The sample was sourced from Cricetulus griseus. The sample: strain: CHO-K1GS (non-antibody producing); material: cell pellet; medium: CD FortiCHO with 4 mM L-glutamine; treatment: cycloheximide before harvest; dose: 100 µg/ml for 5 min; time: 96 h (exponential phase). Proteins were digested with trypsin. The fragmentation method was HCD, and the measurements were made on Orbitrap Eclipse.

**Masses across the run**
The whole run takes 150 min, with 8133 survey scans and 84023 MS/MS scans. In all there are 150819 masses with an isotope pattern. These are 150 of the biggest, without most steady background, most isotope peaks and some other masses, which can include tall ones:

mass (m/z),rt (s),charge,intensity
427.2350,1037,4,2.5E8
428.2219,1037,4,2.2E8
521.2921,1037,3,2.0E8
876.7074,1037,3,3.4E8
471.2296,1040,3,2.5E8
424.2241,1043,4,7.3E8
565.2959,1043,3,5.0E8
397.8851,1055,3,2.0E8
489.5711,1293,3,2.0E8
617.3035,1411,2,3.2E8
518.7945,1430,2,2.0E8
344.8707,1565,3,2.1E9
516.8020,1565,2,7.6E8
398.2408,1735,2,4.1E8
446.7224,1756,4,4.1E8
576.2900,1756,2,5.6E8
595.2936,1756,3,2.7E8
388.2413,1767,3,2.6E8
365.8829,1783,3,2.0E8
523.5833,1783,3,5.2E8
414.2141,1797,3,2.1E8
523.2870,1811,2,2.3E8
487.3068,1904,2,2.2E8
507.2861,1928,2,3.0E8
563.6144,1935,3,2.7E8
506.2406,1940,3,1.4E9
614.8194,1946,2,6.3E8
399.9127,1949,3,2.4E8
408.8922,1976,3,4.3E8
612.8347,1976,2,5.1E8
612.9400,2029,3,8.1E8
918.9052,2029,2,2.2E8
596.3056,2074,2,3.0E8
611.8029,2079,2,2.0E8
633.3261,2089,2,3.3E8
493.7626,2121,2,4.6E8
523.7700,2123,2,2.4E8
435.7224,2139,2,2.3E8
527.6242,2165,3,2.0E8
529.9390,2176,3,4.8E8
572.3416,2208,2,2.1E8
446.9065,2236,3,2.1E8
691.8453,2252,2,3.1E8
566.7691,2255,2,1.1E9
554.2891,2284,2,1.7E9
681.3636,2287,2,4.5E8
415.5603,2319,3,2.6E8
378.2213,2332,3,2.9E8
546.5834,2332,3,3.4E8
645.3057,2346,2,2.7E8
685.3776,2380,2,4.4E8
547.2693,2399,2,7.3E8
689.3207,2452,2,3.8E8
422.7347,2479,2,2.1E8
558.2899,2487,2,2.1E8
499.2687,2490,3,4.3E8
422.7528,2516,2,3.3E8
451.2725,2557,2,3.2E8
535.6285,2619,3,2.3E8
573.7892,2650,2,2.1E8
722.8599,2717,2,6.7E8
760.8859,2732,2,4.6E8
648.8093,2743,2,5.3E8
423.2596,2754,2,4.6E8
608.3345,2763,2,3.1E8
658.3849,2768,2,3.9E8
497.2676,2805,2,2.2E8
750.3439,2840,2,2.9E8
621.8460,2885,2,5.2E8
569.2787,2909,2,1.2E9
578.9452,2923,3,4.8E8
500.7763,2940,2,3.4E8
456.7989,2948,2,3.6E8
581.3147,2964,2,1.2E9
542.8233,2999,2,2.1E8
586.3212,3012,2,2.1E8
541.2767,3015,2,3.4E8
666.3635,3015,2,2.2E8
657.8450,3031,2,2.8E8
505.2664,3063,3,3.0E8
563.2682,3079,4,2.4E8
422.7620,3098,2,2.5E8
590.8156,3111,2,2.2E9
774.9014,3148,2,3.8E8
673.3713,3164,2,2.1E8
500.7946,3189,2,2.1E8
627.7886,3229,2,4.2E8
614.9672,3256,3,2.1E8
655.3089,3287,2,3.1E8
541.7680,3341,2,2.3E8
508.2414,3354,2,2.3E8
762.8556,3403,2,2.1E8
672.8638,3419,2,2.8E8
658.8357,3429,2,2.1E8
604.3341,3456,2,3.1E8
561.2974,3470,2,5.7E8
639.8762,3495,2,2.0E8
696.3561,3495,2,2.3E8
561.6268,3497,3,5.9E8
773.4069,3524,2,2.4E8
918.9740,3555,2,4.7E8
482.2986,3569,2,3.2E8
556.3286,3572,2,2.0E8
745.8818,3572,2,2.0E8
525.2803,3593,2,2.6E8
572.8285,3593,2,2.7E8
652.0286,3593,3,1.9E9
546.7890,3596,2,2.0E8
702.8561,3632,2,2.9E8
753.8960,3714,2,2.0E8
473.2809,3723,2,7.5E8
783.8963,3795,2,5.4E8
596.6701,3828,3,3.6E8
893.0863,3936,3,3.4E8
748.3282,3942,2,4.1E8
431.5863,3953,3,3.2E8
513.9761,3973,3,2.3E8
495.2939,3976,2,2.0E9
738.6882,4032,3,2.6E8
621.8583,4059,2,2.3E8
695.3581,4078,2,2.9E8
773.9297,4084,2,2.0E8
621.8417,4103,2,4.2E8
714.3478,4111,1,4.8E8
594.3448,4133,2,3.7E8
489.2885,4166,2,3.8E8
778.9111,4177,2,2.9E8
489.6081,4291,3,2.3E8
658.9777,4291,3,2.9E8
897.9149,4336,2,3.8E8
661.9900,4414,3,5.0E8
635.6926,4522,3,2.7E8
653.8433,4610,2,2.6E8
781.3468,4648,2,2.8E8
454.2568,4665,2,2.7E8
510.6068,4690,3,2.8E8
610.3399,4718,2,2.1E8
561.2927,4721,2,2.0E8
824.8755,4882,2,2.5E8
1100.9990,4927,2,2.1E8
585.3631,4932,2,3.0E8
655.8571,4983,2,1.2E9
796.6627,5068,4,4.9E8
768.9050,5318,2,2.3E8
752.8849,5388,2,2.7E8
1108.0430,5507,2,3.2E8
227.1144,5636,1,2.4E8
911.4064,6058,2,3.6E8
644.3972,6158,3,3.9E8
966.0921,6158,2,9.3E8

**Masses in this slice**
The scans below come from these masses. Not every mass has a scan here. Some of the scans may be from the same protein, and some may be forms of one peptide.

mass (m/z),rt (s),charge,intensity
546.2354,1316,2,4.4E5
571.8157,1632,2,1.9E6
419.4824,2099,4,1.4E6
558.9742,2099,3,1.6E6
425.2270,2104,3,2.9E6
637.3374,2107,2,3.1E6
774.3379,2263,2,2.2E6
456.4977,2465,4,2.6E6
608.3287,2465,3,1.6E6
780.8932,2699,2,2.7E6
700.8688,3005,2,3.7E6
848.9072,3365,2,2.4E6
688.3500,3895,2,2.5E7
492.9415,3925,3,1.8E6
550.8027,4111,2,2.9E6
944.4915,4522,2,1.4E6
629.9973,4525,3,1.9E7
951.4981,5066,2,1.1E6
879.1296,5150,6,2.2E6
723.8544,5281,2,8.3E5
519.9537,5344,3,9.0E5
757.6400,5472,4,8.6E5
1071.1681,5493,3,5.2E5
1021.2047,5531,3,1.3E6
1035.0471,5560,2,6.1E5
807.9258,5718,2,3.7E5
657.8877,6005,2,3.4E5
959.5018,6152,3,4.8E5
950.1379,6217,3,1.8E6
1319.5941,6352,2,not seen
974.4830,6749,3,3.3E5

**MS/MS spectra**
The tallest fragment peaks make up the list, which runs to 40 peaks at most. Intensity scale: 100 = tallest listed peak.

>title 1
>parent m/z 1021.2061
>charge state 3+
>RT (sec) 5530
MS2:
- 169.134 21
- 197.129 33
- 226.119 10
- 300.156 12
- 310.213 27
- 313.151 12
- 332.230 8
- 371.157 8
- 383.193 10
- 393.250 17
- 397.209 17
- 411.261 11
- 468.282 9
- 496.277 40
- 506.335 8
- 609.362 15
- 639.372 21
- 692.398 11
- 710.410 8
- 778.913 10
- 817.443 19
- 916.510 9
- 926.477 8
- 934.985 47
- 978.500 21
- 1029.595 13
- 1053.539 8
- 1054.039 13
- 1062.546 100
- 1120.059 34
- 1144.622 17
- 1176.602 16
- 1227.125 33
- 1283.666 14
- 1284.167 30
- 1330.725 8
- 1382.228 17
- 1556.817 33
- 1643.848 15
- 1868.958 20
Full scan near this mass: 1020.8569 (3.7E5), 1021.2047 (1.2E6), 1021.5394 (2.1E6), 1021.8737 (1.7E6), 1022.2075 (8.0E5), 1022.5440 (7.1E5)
Best candidate: ADLPVITIDPASPQSPESVDLVNEELKGK (99%)
Fragment annotation: 169.134: int PV-CO | 197.129: int PV | 226.119: int PQ | 300.156: b3+ | 310.213: int LPV | 313.151: int SPQ | 332.230: y3+ | 371.157: int DPAS | 397.209: b4+ | 411.261: int PVIT | 468.282: a5+ | 496.277: b5+ | 609.362: b6+ | 639.372: int PVITID | 692.398: b7-H2O+ | 710.410: b7+ | 778.913: y14++ | 817.443: y7+ | 916.510: y8+ | 926.477: y17-NH3++ | 934.985: y17++ | 978.500: y18++ | 1029.595: y9+ | 1053.539: y20-H2O++ | 1054.039: y20-NH3++ | 1062.546: y20++ | 1120.059: y21++ | 1144.622: y10+ | 1176.602: y22++ | 1227.125: y23++ | 1283.666: y24++ | 1284.167: y24++ isotope | 1330.725: y12+ | 1556.817: y14+ | 1643.848: y15+ | 1868.958: y17+

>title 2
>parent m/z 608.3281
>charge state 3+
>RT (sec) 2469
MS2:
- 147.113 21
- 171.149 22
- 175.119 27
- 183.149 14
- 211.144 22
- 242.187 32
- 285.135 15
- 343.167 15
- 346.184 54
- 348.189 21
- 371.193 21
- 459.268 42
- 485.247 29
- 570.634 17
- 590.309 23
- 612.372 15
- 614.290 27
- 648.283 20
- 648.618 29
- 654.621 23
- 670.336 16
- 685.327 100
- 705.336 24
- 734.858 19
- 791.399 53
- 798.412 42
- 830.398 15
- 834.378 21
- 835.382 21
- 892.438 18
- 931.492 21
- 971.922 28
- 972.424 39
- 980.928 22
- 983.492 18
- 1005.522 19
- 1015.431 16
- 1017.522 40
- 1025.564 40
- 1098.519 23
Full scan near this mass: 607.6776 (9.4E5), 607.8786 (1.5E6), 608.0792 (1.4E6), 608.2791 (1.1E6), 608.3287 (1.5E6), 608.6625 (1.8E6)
Best candidate: LKLEQIDGQIAEHNSK (99%)
Fragment annotation: 147.113: y1+ | 242.187: b2+ | 343.167: y6++ | 348.189: y3+ | 371.193: int LEQ | 485.247: y4+ | 570.634: y15+++ | 612.372: b5+ | 614.290: y5+ | 670.336: y12++ | 685.327: y6+ | 734.858: y13++ | 791.399: y14++ | 798.412: y7+ | 983.492: y9+ | 1025.564: b9+ | 1098.519: y10+
Further peaks fit a co-eluting peptide: KLTDTSKDEENHEESESLQEDMLGNR (5+, m/z 607.68): 175.119: y1+ | 346.184: y3+ | 459.268: y4+ | 590.309: y5+ | 705.336: y6+ | 834.378: y7+

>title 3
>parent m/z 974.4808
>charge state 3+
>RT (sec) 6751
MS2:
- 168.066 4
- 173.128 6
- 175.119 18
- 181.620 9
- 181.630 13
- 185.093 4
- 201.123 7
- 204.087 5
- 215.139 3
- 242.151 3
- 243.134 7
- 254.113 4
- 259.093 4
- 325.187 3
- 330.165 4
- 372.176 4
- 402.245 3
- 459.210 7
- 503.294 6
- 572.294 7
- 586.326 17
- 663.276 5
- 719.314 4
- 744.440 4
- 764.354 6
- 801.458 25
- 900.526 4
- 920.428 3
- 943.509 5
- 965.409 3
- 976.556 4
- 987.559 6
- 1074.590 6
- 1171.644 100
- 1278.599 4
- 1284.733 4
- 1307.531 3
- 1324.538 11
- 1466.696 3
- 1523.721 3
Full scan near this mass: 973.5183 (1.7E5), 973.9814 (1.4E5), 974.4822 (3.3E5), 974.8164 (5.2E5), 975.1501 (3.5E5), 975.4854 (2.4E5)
Best candidate: SIEELDC[Carbamidomethyl]SFNEIEALPSSVGQLTNIR (99%)
Fragment annotation: 173.128: a2+ | 175.119: y1+ | 185.093: int PS | 201.123: b2+ | 215.139: int LT | 242.151: int QL | 243.134: int IE | 259.093: int EE | 330.165: b3+ | 372.176: int IEE | 402.245: y3+ | 459.210: b4+ | 503.294: y4+ | 572.294: b5+ | 586.326: y11++ | 744.440: y6+ | 801.458: y7+ | 900.526: y8+ | 987.559: y9+ | 1074.590: y10+ | 1171.644: y11+ | 1284.733: y12+ | 1324.538: b11+

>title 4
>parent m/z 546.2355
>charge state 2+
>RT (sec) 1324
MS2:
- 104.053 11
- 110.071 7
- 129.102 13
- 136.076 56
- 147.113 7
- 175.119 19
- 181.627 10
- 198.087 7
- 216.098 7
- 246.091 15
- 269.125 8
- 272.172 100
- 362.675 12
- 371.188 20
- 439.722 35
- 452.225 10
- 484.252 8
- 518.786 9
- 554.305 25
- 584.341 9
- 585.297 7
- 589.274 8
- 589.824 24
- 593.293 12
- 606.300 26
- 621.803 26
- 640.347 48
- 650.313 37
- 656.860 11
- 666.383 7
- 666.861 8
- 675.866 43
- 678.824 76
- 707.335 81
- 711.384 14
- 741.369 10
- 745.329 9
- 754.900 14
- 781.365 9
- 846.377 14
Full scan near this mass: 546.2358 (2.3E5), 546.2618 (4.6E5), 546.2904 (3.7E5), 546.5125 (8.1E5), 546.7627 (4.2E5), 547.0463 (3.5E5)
Best candidate: MNTC[Carbamidomethyl]TPDPR (99%)
Fragment annotation: 104.053: imm. M | 175.119: y1+ | 246.091: b2+ | 272.172: y2+ | 484.252: y4+ | 585.297: y5+ | 745.329: y6+ | 846.377: y7+

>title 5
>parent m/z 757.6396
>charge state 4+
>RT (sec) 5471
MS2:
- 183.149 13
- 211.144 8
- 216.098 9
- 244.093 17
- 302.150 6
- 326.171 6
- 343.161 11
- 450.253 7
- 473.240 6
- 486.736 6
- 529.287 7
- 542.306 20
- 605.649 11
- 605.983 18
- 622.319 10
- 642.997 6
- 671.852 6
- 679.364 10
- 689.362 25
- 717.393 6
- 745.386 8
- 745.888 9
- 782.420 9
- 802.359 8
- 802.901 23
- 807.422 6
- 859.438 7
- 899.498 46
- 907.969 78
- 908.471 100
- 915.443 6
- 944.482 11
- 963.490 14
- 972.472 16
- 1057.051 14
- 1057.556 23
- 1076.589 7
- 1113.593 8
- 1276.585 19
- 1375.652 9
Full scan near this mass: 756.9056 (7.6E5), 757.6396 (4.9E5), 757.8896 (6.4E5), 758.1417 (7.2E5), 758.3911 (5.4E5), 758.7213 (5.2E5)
Best candidate: NEVSDSGILGLQPIDFVADIHQHPVNGR (99%)
Fragment annotation: 183.149: int PI-CO | 211.144: int PI | 216.098: a2+ | 244.093: b2+ | 326.171: int PID | 343.161: b3+ | 473.240: int PIDF | 529.287: y9++ | 542.306: y5+ | 605.649: y16+++ | 605.983: y16+++ isotope | 622.319: y11++ | 671.852: y12++ | 679.364: y6+ | 745.386: y13++ | 745.888: y13++ isotope | 802.359: b8+ | 802.901: y14++ | 807.422: y7+ | 859.438: y15++ | 907.969: y16++ | 908.471: y16++ isotope | 915.443: b9+ | 944.482: y8+ | 963.490: y17-NH3++ | 972.472: b10+ | 1057.051: y19++ | 1057.556: y9+ | 1113.593: y20++

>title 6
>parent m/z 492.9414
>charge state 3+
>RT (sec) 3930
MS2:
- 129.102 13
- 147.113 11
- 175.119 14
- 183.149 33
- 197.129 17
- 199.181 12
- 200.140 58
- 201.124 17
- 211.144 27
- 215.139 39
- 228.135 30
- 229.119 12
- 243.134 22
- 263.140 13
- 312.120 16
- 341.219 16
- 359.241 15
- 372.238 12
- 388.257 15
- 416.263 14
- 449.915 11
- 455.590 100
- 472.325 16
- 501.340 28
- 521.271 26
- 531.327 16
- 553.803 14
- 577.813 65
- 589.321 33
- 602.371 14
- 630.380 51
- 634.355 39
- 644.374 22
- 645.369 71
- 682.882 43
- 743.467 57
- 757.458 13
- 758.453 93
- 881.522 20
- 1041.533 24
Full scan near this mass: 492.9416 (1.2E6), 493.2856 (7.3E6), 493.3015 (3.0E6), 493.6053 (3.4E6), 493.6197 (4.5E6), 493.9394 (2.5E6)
Best candidate: FTKLDLEDVQLR (60%)
Fragment annotation: 175.119: y1+ | 416.263: y3+
Further peaks fit a co-eluting peptide: EIIELLQK (2+, m/z 493.30): 147.113: y1+ | 243.134: b2+ | 388.257: y3+ | 501.340: y4+ | 630.380: y5+ | 743.467: y6+

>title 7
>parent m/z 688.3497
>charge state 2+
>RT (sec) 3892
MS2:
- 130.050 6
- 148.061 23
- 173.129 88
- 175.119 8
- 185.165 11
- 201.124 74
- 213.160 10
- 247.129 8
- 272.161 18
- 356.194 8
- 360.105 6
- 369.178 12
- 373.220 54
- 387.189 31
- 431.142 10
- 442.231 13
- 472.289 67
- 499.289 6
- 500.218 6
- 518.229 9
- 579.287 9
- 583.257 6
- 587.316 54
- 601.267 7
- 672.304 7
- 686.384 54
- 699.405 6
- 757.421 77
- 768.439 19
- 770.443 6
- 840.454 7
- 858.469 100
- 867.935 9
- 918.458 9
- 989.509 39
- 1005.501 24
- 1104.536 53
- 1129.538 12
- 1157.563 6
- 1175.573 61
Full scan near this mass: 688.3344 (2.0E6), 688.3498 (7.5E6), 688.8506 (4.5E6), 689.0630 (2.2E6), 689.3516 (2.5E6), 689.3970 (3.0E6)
Best candidate: SLADMTAVDVPTR (99%)
Fragment annotation: 173.129: a2+ | 175.119: y1+ | 201.124: b2+ | 272.161: b3+ | 356.194: y3-NH3+ | 369.178: b4-H2O+ | 373.220: y3+ | 387.189: b4+ | 472.289: y4+ | 500.218: b5-H2O+ | 518.229: b5+ | 579.287: y11-H2O++ | 587.316: y5+ | 601.267: b6-H2O+ | 672.304: b7-H2O+ | 686.384: y6+ | 757.421: y7+ | 840.454: y8-H2O+ | 858.469: y8+ | 989.509: y9+ | 1104.536: y10+ | 1157.563: y11-H2O+ | 1175.573: y11+
Further peaks fit a co-eluting peptide: IVSAQSLAEDDVE (2+, m/z 688.33): 148.061: y1+ | 213.160: b2+ | 247.129: y2+ | 499.289: b5+ | 699.405: b7+ | 770.443: b8+ | 1129.538: b11+

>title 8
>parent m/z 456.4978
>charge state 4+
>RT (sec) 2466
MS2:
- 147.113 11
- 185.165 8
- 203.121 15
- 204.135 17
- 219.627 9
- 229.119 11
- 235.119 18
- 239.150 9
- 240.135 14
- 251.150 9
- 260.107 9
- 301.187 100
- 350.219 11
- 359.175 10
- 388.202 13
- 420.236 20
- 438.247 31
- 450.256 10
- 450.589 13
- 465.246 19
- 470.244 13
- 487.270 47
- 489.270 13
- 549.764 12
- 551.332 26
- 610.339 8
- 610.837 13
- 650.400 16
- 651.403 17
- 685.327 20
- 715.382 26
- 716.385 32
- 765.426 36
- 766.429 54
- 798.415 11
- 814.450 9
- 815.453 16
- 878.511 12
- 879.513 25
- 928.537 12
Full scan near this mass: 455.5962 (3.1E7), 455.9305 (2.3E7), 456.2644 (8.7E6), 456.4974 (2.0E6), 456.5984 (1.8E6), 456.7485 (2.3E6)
Same neutral mass as scan 2, in a different charge state and at about the same time. Recurring here: scan 2's y1+, y6+ and y7+.
Best candidate: LKLEQIDGQIAEHNSK (90%)
Fragment annotation: 147.113: y1+ | 549.764: y10++ | 685.327: y6+ | 798.415: y7+
Further peaks fit a co-eluting peptide: KQMVIDVLHPGK (3+, m/z 455.60): 204.135: y2+ | 301.187: y3+ | 388.202: b3+ | 438.247: y4+ | 487.270: b4+ | 551.332: y5+ | 650.400: y6+ | 715.382: b6+ | 765.426: y7+ | 814.450: b7+ | 878.511: y8+

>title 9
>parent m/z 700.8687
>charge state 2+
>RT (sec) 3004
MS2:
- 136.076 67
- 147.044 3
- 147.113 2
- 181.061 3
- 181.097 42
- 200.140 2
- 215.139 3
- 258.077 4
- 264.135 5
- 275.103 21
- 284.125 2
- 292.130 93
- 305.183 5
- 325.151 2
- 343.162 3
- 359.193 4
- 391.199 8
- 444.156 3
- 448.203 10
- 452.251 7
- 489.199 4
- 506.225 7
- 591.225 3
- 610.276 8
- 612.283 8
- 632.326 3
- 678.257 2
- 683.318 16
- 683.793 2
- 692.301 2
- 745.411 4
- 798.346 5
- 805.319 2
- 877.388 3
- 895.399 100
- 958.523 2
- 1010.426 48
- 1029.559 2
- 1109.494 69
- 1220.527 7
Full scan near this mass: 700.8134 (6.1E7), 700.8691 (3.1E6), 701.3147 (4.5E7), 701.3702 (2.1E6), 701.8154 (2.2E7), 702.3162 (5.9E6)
Best candidate: ELEANVITTAPDK (90%)
Fragment annotation: 147.113: y1+ | 215.139: a2+ | 359.193: y3+ | 632.326: y6+ | 745.411: y7+ | 958.523: y9+ | 1029.559: y10+
Further peaks fit a co-eluting peptide: YQVDPDAC[Carbamidomethyl]FSAK (2+, m/z 700.81): 292.130: b2+ | 305.183: y3+ | 391.199: b3+ | 452.251: y4+ | 506.225: b4+ | 612.283: y5+ | 683.318: y6+ | 798.346: y7+ | 895.399: y8+ | 1010.426: y9+ | 1109.494: y10+

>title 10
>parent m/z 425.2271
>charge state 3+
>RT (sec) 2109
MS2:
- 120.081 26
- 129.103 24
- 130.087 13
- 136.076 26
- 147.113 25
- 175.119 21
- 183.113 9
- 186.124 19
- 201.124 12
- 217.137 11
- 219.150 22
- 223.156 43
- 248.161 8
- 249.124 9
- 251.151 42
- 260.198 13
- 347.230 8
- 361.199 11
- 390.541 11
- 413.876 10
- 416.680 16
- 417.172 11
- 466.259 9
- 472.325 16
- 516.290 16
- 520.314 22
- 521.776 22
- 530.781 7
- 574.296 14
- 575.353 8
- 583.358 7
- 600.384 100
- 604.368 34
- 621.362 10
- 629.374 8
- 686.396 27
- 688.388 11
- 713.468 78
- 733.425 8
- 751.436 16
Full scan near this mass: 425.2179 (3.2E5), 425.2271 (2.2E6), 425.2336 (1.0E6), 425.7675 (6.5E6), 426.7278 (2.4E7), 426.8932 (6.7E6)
Best candidate: NVEDKAEEVIK (90%)
Fragment annotation: 129.103: y1-H2O+ | 130.087: y1-NH3+ | 147.113: y1+ | 186.124: a2+ | 260.198: y2+ | 466.259: y8++ | 521.776: y9-H2O++ | 530.781: y9++ | 688.388: y6+

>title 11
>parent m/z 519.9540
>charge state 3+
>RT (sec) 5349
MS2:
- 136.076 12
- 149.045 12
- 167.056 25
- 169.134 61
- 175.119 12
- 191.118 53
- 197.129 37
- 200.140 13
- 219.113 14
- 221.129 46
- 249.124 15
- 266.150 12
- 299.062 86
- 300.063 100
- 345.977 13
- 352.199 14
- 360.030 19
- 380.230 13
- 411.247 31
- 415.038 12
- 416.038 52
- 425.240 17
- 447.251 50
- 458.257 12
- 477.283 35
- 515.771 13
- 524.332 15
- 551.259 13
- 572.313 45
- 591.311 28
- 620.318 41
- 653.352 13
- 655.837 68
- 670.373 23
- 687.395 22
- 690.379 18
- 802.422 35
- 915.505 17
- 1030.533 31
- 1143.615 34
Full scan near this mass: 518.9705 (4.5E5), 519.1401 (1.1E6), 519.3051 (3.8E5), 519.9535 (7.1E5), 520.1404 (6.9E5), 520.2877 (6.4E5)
Best candidate: AFPVLDIDYLHVR (99%)
Fragment annotation: 136.076: imm. Y | 175.119: y1+ | 191.118: a2+ | 219.113: b2+ | 411.247: y3+ | 425.240: int PVLD | 447.251: y11+++ | 458.257: y7++ | 515.771: y8++ | 524.332: y4+ | 572.313: y9++ | 653.352: int PVLDID | 670.373: y11++ | 687.395: y5+ | 802.422: y6+ | 915.505: y7+ | 1030.533: y8+ | 1143.615: y9+

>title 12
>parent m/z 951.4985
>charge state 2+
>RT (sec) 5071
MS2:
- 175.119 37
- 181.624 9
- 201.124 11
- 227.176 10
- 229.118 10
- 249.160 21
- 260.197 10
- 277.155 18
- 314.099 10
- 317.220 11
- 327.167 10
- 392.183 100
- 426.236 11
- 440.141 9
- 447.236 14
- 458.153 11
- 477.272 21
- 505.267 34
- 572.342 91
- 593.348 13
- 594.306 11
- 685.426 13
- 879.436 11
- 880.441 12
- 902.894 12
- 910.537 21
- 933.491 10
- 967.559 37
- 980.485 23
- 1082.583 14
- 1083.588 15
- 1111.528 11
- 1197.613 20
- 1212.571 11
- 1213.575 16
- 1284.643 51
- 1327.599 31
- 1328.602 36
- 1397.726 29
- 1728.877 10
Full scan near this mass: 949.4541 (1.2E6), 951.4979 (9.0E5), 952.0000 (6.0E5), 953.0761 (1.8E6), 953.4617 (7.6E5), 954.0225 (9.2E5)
Best candidate: IYDILSDDGPQLPSAAVK (99%)
Fragment annotation: 201.124: int LS | 227.176: int IL | 229.118: int DI | 249.160: a2+ | 277.155: b2+ | 317.220: y3+ | 327.167: int PSAA | 392.183: b3+ | 426.236: int QLPS | 477.272: a4+ | 505.267: b4+ | 572.342: y6+ | 685.426: y7+ | 910.537: y9+ | 967.559: y10+ | 1082.583: y11+ | 1083.588: y11+ isotope | 1197.613: y12+ | 1284.643: y13+ | 1397.726: y14+

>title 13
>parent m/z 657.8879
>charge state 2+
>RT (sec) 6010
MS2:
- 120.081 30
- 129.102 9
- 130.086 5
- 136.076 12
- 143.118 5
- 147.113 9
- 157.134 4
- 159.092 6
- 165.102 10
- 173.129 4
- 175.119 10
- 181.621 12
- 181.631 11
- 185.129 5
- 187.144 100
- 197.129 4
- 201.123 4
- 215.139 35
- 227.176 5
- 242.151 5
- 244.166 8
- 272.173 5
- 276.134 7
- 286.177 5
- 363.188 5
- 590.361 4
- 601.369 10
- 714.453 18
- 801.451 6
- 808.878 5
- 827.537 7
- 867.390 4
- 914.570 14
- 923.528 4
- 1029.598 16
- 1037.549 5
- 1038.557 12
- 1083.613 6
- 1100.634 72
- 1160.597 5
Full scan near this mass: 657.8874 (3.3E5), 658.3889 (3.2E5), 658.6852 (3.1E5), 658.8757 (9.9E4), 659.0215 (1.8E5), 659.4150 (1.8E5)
Best candidate: TIADSLINNLLK (99%)
Fragment annotation: 129.102: y1-H2O+ | 130.086: y1-NH3+ | 147.113: y1+ | 157.134: int IA-CO | 173.129: int SL-CO | 185.129: int IA | 187.144: a2+ | 197.129: b2-H2O+ | 201.123: int SL | 215.139: b2+ | 227.176: int LI | 286.177: b3+ | 601.369: y5+ | 714.453: y6+ | 827.537: y7+ | 914.570: y8+ | 1029.598: y9+ | 1038.557: b10-NH3+ | 1083.613: y10-NH3+ | 1100.634: y10+

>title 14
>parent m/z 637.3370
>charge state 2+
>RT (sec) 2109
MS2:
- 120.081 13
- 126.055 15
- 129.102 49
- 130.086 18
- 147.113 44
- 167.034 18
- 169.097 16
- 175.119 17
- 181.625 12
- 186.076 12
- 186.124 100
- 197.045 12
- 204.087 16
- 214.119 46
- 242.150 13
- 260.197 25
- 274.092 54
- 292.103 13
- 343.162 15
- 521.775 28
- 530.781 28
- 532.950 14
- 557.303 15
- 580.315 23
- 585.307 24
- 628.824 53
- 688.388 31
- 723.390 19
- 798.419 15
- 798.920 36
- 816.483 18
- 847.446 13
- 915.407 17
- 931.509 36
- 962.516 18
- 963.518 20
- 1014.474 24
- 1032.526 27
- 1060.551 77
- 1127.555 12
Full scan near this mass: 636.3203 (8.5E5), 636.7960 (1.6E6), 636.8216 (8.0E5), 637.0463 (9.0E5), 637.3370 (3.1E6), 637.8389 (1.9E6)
Same neutral mass as scan 10, in a different charge state and at about the same time. Shared peaks include that scan's y1+, y2+, y6+ and y9++.
Best candidate: NVEDKAEEVIK (99%)
Fragment annotation: 129.102: y1-H2O+ | 130.086: y1-NH3+ | 147.113: y1+ | 186.124: a2+ | 214.119: b2+ | 260.197: y2+ | 343.162: b3+ | 521.775: y9-H2O++ | 530.781: y9++ | 580.315: y10++ | 628.824: prec-NH3++ | 688.388: y6+ | 816.483: y7+ | 915.407: b8+ | 931.509: y8+ | 1014.474: b9+ | 1060.551: y9+ | 1127.555: b10+

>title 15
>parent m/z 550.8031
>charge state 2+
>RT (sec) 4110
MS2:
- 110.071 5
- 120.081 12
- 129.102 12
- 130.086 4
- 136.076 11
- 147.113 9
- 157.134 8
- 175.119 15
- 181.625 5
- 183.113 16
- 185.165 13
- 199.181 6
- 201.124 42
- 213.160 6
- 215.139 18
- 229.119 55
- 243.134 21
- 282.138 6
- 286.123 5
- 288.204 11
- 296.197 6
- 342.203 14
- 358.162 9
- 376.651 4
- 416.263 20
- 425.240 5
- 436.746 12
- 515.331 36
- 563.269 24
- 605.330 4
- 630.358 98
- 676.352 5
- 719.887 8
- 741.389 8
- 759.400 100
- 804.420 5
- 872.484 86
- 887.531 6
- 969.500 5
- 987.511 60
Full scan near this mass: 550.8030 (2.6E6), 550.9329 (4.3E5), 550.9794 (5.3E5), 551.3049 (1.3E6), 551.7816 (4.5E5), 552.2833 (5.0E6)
Best candidate: LDLEDVQLR (99%)
Fragment annotation: 175.119: y1+ | 201.124: a2+ | 215.139: int LE-CO | 229.119: b2+ | 243.134: int LE | 288.204: y2+ | 342.203: b3+ | 358.162: int DLE | 416.263: y3+ | 436.746: y7++ | 515.331: y4+ | 630.358: y5+ | 741.389: y6-H2O+ | 759.400: y6+ | 872.484: y7+ | 969.500: y8-H2O+ | 987.511: y8+

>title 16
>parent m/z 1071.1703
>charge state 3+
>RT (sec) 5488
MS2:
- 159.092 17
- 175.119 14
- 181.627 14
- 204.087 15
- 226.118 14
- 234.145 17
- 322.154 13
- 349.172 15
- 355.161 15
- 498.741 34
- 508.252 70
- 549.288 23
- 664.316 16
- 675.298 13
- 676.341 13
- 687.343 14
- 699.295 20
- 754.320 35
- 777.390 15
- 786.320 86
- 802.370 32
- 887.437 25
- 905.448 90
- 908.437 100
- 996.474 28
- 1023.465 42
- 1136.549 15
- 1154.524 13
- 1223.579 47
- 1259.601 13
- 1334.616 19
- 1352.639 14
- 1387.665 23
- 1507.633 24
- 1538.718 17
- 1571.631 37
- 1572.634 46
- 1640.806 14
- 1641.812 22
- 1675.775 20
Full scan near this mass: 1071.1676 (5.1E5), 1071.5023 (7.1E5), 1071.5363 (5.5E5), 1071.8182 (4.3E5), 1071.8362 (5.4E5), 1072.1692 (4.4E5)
Best candidate: HGALEPATQPQETQDAWQSLDPFDSLDSK (99%)
Fragment annotation: 159.092: imm. W | 226.118: int QP | 234.145: y2+ | 349.172: y3+ | 355.161: int PQE | 508.252: b5+ | 549.288: y5+ | 664.316: y6+ | 675.298: int PFDSLD | 676.341: b7+ | 699.295: int PQETQD | 777.390: b8+ | 802.370: b15++ | 887.437: b9-H2O+ | 905.448: b9+ | 908.437: y8+ | 1023.465: y9+ | 1136.549: y10+ | 1223.579: y11+ | 1259.601: b12+ | 1334.616: y12-NH3+

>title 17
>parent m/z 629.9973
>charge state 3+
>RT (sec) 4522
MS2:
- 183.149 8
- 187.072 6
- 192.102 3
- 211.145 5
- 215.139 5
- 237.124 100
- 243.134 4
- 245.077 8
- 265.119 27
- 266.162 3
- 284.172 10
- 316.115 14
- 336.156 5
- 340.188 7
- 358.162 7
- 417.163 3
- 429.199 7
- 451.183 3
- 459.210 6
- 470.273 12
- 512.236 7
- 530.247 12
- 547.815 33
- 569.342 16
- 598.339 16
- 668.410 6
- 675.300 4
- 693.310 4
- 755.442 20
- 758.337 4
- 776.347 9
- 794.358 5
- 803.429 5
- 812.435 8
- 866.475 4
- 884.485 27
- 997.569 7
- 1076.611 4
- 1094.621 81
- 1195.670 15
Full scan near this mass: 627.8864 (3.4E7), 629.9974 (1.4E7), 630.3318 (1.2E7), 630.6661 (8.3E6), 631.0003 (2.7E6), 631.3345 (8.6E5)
Best candidate: TYADELTPIESVVSVHK (99%)
Fragment annotation: 183.149: int PI-CO | 187.072: int AD | 211.145: int PI | 215.139: int LT | 237.124: a2+ | 243.134: int EL | 245.077: int DE | 265.119: b2+ | 266.162: y2-H2O+ | 284.172: y2+ | 316.115: int ADE | 336.156: b3+ | 340.188: int PIE | 358.162: int DEL | 429.199: int ADEL | 451.183: b4+ | 459.210: int DELT | 470.273: y4+ | 547.815: y10++ | 569.342: y5+ | 598.339: y11++ | 668.410: y6+ | 675.300: b6-H2O+ | 693.310: b6+ | 755.442: y7+ | 776.347: b7-H2O+ | 794.358: b7+ | 803.429: y15-H2O++ | 812.435: y15++ | 866.475: y8-H2O+ | 884.485: y8+ | 997.569: y9+ | 1076.611: y10-H2O+ | 1094.621: y10+ | 1195.670: y11+

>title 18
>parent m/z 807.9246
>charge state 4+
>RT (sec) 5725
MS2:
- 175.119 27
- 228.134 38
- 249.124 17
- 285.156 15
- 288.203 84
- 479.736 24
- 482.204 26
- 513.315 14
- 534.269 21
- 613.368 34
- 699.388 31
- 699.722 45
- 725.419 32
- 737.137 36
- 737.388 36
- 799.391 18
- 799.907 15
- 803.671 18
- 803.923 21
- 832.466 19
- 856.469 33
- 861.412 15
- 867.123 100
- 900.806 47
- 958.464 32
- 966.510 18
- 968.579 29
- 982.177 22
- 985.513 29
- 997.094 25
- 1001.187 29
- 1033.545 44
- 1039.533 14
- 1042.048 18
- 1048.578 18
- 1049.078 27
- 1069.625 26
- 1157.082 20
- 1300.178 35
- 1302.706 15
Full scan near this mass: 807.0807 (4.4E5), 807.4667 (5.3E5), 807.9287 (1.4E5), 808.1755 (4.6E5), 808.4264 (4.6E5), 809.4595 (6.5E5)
Best candidate: no peptide assigned

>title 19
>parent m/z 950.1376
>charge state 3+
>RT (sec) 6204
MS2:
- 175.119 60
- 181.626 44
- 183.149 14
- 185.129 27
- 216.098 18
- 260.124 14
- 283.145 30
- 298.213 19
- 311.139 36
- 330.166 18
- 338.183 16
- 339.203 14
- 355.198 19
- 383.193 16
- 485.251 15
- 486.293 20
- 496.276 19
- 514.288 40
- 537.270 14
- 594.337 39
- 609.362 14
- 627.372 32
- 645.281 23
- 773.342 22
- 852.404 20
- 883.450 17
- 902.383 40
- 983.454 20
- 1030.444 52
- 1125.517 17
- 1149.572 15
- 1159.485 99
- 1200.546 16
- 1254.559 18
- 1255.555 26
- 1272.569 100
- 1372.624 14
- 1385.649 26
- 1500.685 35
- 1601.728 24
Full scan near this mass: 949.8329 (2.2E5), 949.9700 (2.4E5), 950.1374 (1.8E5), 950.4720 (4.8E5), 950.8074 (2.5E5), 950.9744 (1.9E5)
Best candidate: SATLLYDQPLQVFTASSSSSDLMSATK (90%)
Fragment annotation: 260.124: b3+ | 355.198: b4-H2O+ | 383.193: y7++ | 486.293: b5+ | 537.270: y5+ | 852.404: y8+ | 1200.546: y12+ | 1254.559: y13-NH3+ | 1255.555: y13-NH3+ isotope | 1372.624: y14+ | 1601.728: y16-NH3+
Further peaks fit a co-eluting peptide: LALTDILEQEQC[Carbamidomethyl]FYR (2+, m/z 949.97): 175.119: y1+ | 185.129: b2+ | 298.213: b3+ | 338.183: y2+ | 485.251: y3+ | 514.288: b5+ | 627.372: b6+ | 645.281: y4+ | 773.342: y5+ | 902.383: y6+ | 1030.444: y7+ | 1159.485: y8+ | 1272.569: y9+ | 1385.649: y10+ | 1500.685: y11+

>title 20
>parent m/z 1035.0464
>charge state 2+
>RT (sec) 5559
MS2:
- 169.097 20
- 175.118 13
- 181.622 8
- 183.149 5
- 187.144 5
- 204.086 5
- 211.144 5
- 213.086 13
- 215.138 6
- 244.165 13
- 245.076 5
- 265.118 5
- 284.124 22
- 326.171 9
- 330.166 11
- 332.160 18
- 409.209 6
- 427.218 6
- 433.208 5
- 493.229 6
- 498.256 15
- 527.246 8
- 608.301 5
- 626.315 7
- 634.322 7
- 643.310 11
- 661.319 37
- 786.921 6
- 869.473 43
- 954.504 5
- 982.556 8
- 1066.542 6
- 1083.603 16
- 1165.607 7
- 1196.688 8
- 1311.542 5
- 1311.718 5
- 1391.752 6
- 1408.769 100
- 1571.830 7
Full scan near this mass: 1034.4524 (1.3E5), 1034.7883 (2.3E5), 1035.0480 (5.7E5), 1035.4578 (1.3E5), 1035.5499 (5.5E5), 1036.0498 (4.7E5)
Best candidate: TLDPAYPDITLPLNSDVPK (99%)
Fragment annotation: 169.097: int PA | 183.149: int LP-CO | 187.144: a2+ | 211.144: int LP | 213.086: int DP | 215.138: b2+ | 244.165: y2+ | 284.124: int DPA | 326.171: int LDP | 330.166: b3+ | 332.160: int PAY | 409.209: b4-H2O+ | 427.218: b4+ | 498.256: b5+ | 527.246: int PLNSD | 626.315: int PLNSDV | 643.310: b6-H2O+ | 661.319: b6+ | 869.473: y8+ | 982.556: y9+ | 1083.603: y10+ | 1196.688: y11+ | 1311.718: y12+ | 1391.752: y13-NH3+ | 1408.769: y13+ | 1571.830: y14+

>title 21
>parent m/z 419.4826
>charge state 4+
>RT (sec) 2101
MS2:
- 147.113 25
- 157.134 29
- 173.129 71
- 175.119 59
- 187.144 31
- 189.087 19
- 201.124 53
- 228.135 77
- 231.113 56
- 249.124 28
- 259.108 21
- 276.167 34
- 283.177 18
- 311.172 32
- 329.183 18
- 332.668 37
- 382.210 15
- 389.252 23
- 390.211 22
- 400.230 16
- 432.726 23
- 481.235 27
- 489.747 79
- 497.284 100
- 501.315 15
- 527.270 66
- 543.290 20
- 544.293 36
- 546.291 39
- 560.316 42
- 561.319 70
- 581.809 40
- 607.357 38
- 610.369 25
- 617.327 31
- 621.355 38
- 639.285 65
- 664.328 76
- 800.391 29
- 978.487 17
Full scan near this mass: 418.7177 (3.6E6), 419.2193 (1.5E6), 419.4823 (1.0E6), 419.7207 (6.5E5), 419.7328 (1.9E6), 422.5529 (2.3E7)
Best candidate: LGGTIAAINSIHHNTR (99%)
Fragment annotation: 173.129: int SI-CO | 175.119: y1+ | 201.124: int SI | 228.135: b3+ | 276.167: y2+ | 311.172: b4-H2O+ | 329.183: b4+ | 332.668: y5++ | 390.211: y3+ | 432.726: y7++ | 481.235: y8-NH3++ | 489.747: y8++ | 527.270: y4+ | 546.291: y9++ | 581.809: y10++ | 617.327: y11++ | 664.328: y5+ | 978.487: y8+

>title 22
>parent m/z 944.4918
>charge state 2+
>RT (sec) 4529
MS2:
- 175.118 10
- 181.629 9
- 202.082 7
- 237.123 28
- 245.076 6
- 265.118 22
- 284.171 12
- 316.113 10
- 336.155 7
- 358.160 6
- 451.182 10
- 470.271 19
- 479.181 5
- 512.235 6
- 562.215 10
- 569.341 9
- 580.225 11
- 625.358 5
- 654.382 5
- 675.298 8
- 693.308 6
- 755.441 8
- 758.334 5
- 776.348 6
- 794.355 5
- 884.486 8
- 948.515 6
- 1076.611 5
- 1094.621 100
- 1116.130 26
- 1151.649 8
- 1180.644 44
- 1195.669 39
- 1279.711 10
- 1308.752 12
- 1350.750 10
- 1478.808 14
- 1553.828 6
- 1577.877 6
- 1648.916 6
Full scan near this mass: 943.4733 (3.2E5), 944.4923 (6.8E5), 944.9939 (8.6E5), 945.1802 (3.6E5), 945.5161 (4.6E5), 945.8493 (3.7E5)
The same neutral mass as scan 17, in a different charge state and at about the same time. The peaks in common include scan 17's b7+, y2+, y4+, y5+, y7+, y8+, y10+ and y11+.
Best candidate: TYADELTPIESVVSVHK (99%)
Fragment annotation: 237.123: a2+ | 245.076: int DE | 265.118: b2+ | 284.171: y2+ | 316.113: int ADE | 336.155: b3+ | 358.160: int DEL | 451.182: b4+ | 470.271: y4+ | 562.215: b5-H2O+ | 569.341: y5+ | 580.225: b5+ | 625.358: int PIESVV | 675.298: b6-H2O+ | 693.308: b6+ | 755.441: y7+ | 776.348: b7-H2O+ | 794.355: b7+ | 884.486: y8+ | 1076.611: y10-H2O+ | 1094.621: y10+ | 1195.669: y11+ | 1308.752: y12+
Further peaks fit a co-eluting peptide: NSSATAAPLGTTLAVQAVPTAHSIVQATR (3+, m/z 945.18): 175.118: y1+ | 202.082: b2+ | 1180.644: y11+ | 1279.711: y12+ | 1350.750: y13+ | 1478.808: y14+ | 1577.877: y15+ | 1648.916: y16+

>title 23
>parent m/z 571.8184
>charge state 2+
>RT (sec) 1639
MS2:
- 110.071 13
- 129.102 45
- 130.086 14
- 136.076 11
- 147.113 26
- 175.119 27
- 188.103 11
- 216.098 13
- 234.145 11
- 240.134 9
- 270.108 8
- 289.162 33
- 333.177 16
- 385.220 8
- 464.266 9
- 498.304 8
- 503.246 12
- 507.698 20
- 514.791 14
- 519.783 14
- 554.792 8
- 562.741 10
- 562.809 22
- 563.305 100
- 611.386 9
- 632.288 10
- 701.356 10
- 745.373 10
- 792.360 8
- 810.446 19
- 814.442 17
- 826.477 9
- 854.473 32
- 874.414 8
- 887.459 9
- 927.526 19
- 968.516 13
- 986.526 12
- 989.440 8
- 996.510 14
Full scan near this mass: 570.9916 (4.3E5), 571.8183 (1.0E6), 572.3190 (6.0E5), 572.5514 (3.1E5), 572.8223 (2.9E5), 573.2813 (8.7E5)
Best candidate: RVELLNENR (99%)
Fragment annotation: 175.119: y1+ | 289.162: y2+ | 385.220: b3+ | 498.304: b4+ | 562.809: prec-H2O++ | 563.305: prec-NH3++ | 611.386: b5+ | 826.477: a7+ | 854.473: b7+ | 887.459: y7+ | 968.516: b8+ | 986.526: y8+

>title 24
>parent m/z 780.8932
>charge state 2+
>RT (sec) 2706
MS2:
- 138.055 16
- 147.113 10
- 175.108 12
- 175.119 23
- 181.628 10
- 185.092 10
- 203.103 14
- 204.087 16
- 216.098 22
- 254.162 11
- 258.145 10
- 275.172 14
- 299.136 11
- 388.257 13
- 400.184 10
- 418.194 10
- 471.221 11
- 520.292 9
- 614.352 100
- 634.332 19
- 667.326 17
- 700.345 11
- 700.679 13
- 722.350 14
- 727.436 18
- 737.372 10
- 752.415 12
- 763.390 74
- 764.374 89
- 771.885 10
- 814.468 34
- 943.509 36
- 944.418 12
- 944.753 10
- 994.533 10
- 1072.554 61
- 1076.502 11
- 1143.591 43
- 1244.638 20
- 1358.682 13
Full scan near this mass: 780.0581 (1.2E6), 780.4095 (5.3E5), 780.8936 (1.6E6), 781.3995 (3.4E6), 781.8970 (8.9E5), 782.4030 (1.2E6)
Best candidate: TTNTAEESLPEIQK (99%)
Fragment annotation: 147.113: y1+ | 175.108: a2+ | 185.092: b2-H2O+ | 203.103: b2+ | 216.098: int TN | 258.145: y2-NH3+ | 275.172: y2+ | 299.136: b3-H2O+ | 388.257: y3+ | 400.184: b4-H2O+ | 418.194: b4+ | 471.221: b5-H2O+ | 614.352: y5+ | 727.436: y6+ | 771.885: prec-H2O++ | 814.468: y7+ | 943.509: y8+ | 1072.554: y9+ | 1143.591: y10+ | 1244.638: y11+ | 1358.682: y12+

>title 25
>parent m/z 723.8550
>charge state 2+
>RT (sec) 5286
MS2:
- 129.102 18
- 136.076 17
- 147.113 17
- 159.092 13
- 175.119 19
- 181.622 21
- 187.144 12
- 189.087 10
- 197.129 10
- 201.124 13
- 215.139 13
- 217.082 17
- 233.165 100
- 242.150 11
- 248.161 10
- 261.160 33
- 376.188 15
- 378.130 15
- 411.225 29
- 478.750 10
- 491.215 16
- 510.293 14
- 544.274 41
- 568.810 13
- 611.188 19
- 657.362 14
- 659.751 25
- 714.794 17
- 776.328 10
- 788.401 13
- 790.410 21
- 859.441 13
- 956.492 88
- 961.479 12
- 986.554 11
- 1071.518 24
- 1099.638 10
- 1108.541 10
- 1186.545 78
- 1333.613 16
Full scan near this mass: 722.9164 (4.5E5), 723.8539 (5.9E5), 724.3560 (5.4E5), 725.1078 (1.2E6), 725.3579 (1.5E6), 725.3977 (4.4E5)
Best candidate: LFDDPAMFVYTK (99%)
Fragment annotation: 129.102: y1-H2O+ | 136.076: imm. Y | 147.113: y1+ | 233.165: a2+ | 248.161: y2+ | 261.160: b2+ | 376.188: b3+ | 378.130: int FDD | 411.225: y3+ | 478.750: y8++ | 491.215: b4+ | 510.293: y4+ | 657.362: y5+ | 788.401: y6+ | 859.441: y7+ | 956.492: y8+ | 1071.518: y9+ | 1186.545: y10+ | 1333.613: y11+

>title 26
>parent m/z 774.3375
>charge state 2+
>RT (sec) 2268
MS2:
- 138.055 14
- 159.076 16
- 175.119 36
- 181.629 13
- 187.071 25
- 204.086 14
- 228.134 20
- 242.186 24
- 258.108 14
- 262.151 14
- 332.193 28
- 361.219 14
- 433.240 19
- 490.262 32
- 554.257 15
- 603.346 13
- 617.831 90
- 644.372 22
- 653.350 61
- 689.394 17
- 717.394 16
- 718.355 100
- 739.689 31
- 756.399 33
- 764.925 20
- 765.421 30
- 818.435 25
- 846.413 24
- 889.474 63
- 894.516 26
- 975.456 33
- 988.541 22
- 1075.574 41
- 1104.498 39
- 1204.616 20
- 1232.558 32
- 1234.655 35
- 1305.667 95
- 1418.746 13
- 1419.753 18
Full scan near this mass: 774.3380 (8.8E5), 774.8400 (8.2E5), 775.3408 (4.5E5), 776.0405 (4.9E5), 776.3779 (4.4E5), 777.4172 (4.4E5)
Best candidate: DAEGAEEQPMEVSR (99%)
Fragment annotation: 159.076: a2+ | 175.119: y1+ | 187.071: b2+ | 258.108: int AEG | 262.151: y2+ | 361.219: y3+ | 490.262: y4+ | 718.355: y6+ | 846.413: y7+ | 975.456: y8+ | 1104.498: y9+ | 1232.558: y11+

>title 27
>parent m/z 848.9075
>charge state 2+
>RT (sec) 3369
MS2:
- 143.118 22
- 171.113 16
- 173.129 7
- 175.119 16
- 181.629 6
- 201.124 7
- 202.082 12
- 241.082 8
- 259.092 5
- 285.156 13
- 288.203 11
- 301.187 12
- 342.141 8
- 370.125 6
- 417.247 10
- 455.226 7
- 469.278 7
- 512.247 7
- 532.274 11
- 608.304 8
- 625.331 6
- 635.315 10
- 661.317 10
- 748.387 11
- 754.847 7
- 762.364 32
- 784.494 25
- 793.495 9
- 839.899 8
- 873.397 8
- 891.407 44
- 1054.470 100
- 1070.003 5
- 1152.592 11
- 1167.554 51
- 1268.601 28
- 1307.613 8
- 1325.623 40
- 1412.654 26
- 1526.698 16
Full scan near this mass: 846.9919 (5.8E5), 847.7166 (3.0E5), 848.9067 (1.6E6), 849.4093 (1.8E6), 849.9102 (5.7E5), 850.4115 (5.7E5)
Best candidate: AVNSGTLYETEDELR (99%)
Fragment annotation: 143.118: a2+ | 171.113: b2+ | 175.119: y1+ | 202.082: int NS | 285.156: b3+ | 288.203: y2+ | 417.247: y3+ | 512.247: b6-H2O+ | 532.274: y4+ | 625.331: b7-H2O+ | 661.317: y5+ | 754.847: y13-H2O++ | 762.364: y6+ | 839.899: prec-H2O++ | 873.397: y7-H2O+ | 891.407: y7+ | 1054.470: y8+ | 1167.554: y9+ | 1268.601: y10+ | 1307.613: y11-H2O+ | 1325.623: y11+ | 1412.654: y12+ | 1526.698: y13+

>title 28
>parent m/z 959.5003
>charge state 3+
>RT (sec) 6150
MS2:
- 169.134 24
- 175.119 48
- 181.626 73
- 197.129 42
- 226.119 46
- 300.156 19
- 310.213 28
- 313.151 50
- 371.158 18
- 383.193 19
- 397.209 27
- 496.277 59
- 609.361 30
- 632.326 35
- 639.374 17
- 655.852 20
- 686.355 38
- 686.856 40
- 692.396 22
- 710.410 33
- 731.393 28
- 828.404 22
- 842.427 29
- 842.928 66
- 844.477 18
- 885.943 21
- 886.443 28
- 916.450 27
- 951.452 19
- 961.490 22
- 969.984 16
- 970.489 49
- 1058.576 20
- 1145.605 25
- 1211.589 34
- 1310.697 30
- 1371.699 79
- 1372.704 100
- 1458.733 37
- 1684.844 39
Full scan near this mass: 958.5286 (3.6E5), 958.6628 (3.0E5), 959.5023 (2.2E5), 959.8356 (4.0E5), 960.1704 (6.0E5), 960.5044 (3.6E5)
Compared with scan 1, the neutral mass is about 185.12 Da lighter. Recurring here: scan 1's b3+, b4+, b5+, b6+ and b7+. Shifted by that mass: that scan's y7+ to 632.326 (y5+ here), y8+ to 731.393 (y6+ here), y9+ to 844.477 (y7+ here), y12+ to 1145.605 (y10+ here), y14+ to 1371.699 (y12+ here).
Best candidate: ADLPVITIDPASPQSPESVDLVNEELK (99%)
Fragment annotation: 300.156: b3+ | 310.213: int LPV | 313.151: int SPQ | 371.158: int DPAS | 397.209: b4+ | 496.277: b5+ | 609.361: b6+ | 632.326: y5+ | 639.374: int PVITID | 686.355: y12++ | 686.856: y12++ isotope | 692.396: b7-H2O+ | 710.410: b7+ | 731.393: y6+ | 842.427: y15++ | 844.477: y7+ | 885.943: y16++ | 886.443: y16++ isotope | 969.984: y18++ | 1058.576: y9+ | 1145.605: y10+ | 1371.699: y12+ | 1372.704: y12+ isotope | 1458.733: y13+

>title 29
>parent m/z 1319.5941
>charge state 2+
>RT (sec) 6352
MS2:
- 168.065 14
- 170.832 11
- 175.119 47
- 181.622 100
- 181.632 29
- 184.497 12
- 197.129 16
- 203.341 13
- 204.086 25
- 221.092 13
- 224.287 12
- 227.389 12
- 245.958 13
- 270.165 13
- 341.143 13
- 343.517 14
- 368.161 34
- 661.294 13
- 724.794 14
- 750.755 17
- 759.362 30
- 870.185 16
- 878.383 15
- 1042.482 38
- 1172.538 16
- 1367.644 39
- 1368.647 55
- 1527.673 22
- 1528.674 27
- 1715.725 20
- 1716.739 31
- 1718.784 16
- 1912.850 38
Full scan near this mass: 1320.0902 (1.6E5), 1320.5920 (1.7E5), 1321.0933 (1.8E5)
Best candidate: GYFMLDPVGMC[Carbamidomethyl]PVEPADVC[Carbamidomethyl]PMPR (90%)
Fragment annotation: 175.119: y1+ | 221.092: b2+ | 368.161: b3+ | 759.362: y6+ | 1042.482: y9+ | 1367.644: y12+ | 1368.647: y12+ isotope | 1527.673: y13+ | 1528.674: y13+ isotope | 1715.725: y15+ | 1716.739: y15+ isotope

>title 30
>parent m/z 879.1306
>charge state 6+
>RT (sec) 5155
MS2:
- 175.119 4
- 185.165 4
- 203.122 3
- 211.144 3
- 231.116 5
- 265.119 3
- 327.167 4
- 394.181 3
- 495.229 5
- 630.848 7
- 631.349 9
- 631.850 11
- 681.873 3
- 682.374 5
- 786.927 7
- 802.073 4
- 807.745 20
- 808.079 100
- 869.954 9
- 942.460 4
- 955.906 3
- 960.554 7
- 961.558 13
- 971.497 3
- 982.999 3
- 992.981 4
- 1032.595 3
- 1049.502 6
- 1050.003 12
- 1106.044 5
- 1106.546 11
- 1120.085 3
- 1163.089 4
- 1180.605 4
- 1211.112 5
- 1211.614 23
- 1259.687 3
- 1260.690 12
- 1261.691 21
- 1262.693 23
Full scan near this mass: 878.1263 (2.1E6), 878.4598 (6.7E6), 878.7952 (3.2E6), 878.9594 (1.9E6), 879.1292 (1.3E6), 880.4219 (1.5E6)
Best candidate: no peptide assigned

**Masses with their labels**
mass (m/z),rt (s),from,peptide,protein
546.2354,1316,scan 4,MNTC[Carbamidomethyl]TPDPR,Ncaph2
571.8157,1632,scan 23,RVELLNENR,Smc4
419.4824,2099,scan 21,LGGTIAAINSIHHNTR,Glt8d1
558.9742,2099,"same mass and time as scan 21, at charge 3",LGGTIAAINSIHHNTR,Glt8d1
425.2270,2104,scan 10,NVEDKAEEVIK,Smc4
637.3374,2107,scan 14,NVEDKAEEVIK,Smc4
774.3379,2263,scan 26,DAEGAEEQPMEVSR,Ncaph2
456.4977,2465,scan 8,LKLEQIDGQIAEHNSK,Smc4
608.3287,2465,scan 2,LKLEQIDGQIAEHNSK,Smc4
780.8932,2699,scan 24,TTNTAEESLPEIQK,Smc4
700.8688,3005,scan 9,ELEANVITTAPDK,Smc4
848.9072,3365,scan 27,AVNSGTLYETEDELR,Ncaph2
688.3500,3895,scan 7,SLADMTAVDVPTR,Ndufs3
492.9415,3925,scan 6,FTKLDLEDVQLR (uncertain),"Smc4, if the peptide is right"
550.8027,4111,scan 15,LDLEDVQLR,Smc4
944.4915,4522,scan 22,TYADELTPIESVVSVHK,Ndufs3
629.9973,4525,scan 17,TYADELTPIESVVSVHK,Ndufs3
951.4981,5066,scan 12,IYDILSDDGPQLPSAAVK,Erbin
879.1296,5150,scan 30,not assigned,-
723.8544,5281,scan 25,LFDDPAMFVYTK,Peroxisomal biogenesis factor 11 gamma (A0A061I619)
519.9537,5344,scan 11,AFPVLDIDYLHVR,Sodium/hydrogen exchanger (A0A8C2LEH8)
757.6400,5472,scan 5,NEVSDSGILGLQPIDFVADIHQHPVNGR,Glt8d1
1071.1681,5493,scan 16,HGALEPATQPQETQDAWQSLDPFDSLDSK,Ncaph2
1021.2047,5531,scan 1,ADLPVITIDPASPQSPESVDLVNEELKGK,Sodium/hydrogen exchanger (A0A8C2LEH8)
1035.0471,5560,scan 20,TLDPAYPDITLPLNSDVPK,Ube4b
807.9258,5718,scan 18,not assigned,-
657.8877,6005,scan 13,TIADSLINNLLK,Kif14
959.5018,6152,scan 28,ADLPVITIDPASPQSPESVDLVNEELK,Sodium/hydrogen exchanger (A0A8C2LEH8)
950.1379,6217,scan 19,SATLLYDQPLQVFTASSSSSDLMSATK,Erbin
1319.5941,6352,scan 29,GYFMLDPVGMC[Carbamidomethyl]PVEPADVC[Carbamidomethyl]PMPR,Ncaph2
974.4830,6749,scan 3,SIEELDC[Carbamidomethyl]SFNEIEALPSSVGQLTNIR,Erbin

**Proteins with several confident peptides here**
- Scans 1, 11 and 28: 3 peptides of Sodium/hydrogen exchanger (A0A8C2LEH8). These scans cover residues 92-104 and 716-744 of its 821 residues.
- Scans 2, 8, 9, 10, 14, 15, 23 and 24: 6 peptides of Structural maintenance of chromosomes protein (Smc4, A0A8C2MZE3). These scans cover residues 271-279, 391-399, 839-851, 962-986 and 1014-1029 of its 1286 residues. Scan 6 may belong here too.
- Scans 3, 12 and 19: 3 peptides of Erbin (Erbin, A0A8C2MEX1). These scans cover residues 300-325, 878-895 and 910-936 of its 1453 residues.
- Scans 4, 16, 26, 27 and 29: 5 peptides of Condensin-2 complex subunit H2 (Ncaph2, G3I2W4). These scans cover residues 105-119, 181-212, 216-229 and 294-322 of its 607 residues.
- Scans 5 and 21: 2 peptides of Glycosyltransferase 8 domain-containing protein 1 (Glt8d1, A0A9J7F1L5). These scans cover residues 35-62 and 77-92 of its 371 residues.
- Scans 7, 17 and 22: 2 peptides of NADH dehydrogenase [ubiquinone] iron-sulfur protein 3, mitochondrial (Ndufs3, G3GYL3). These scans cover residues 109-121 and 144-160 of its 263 residues.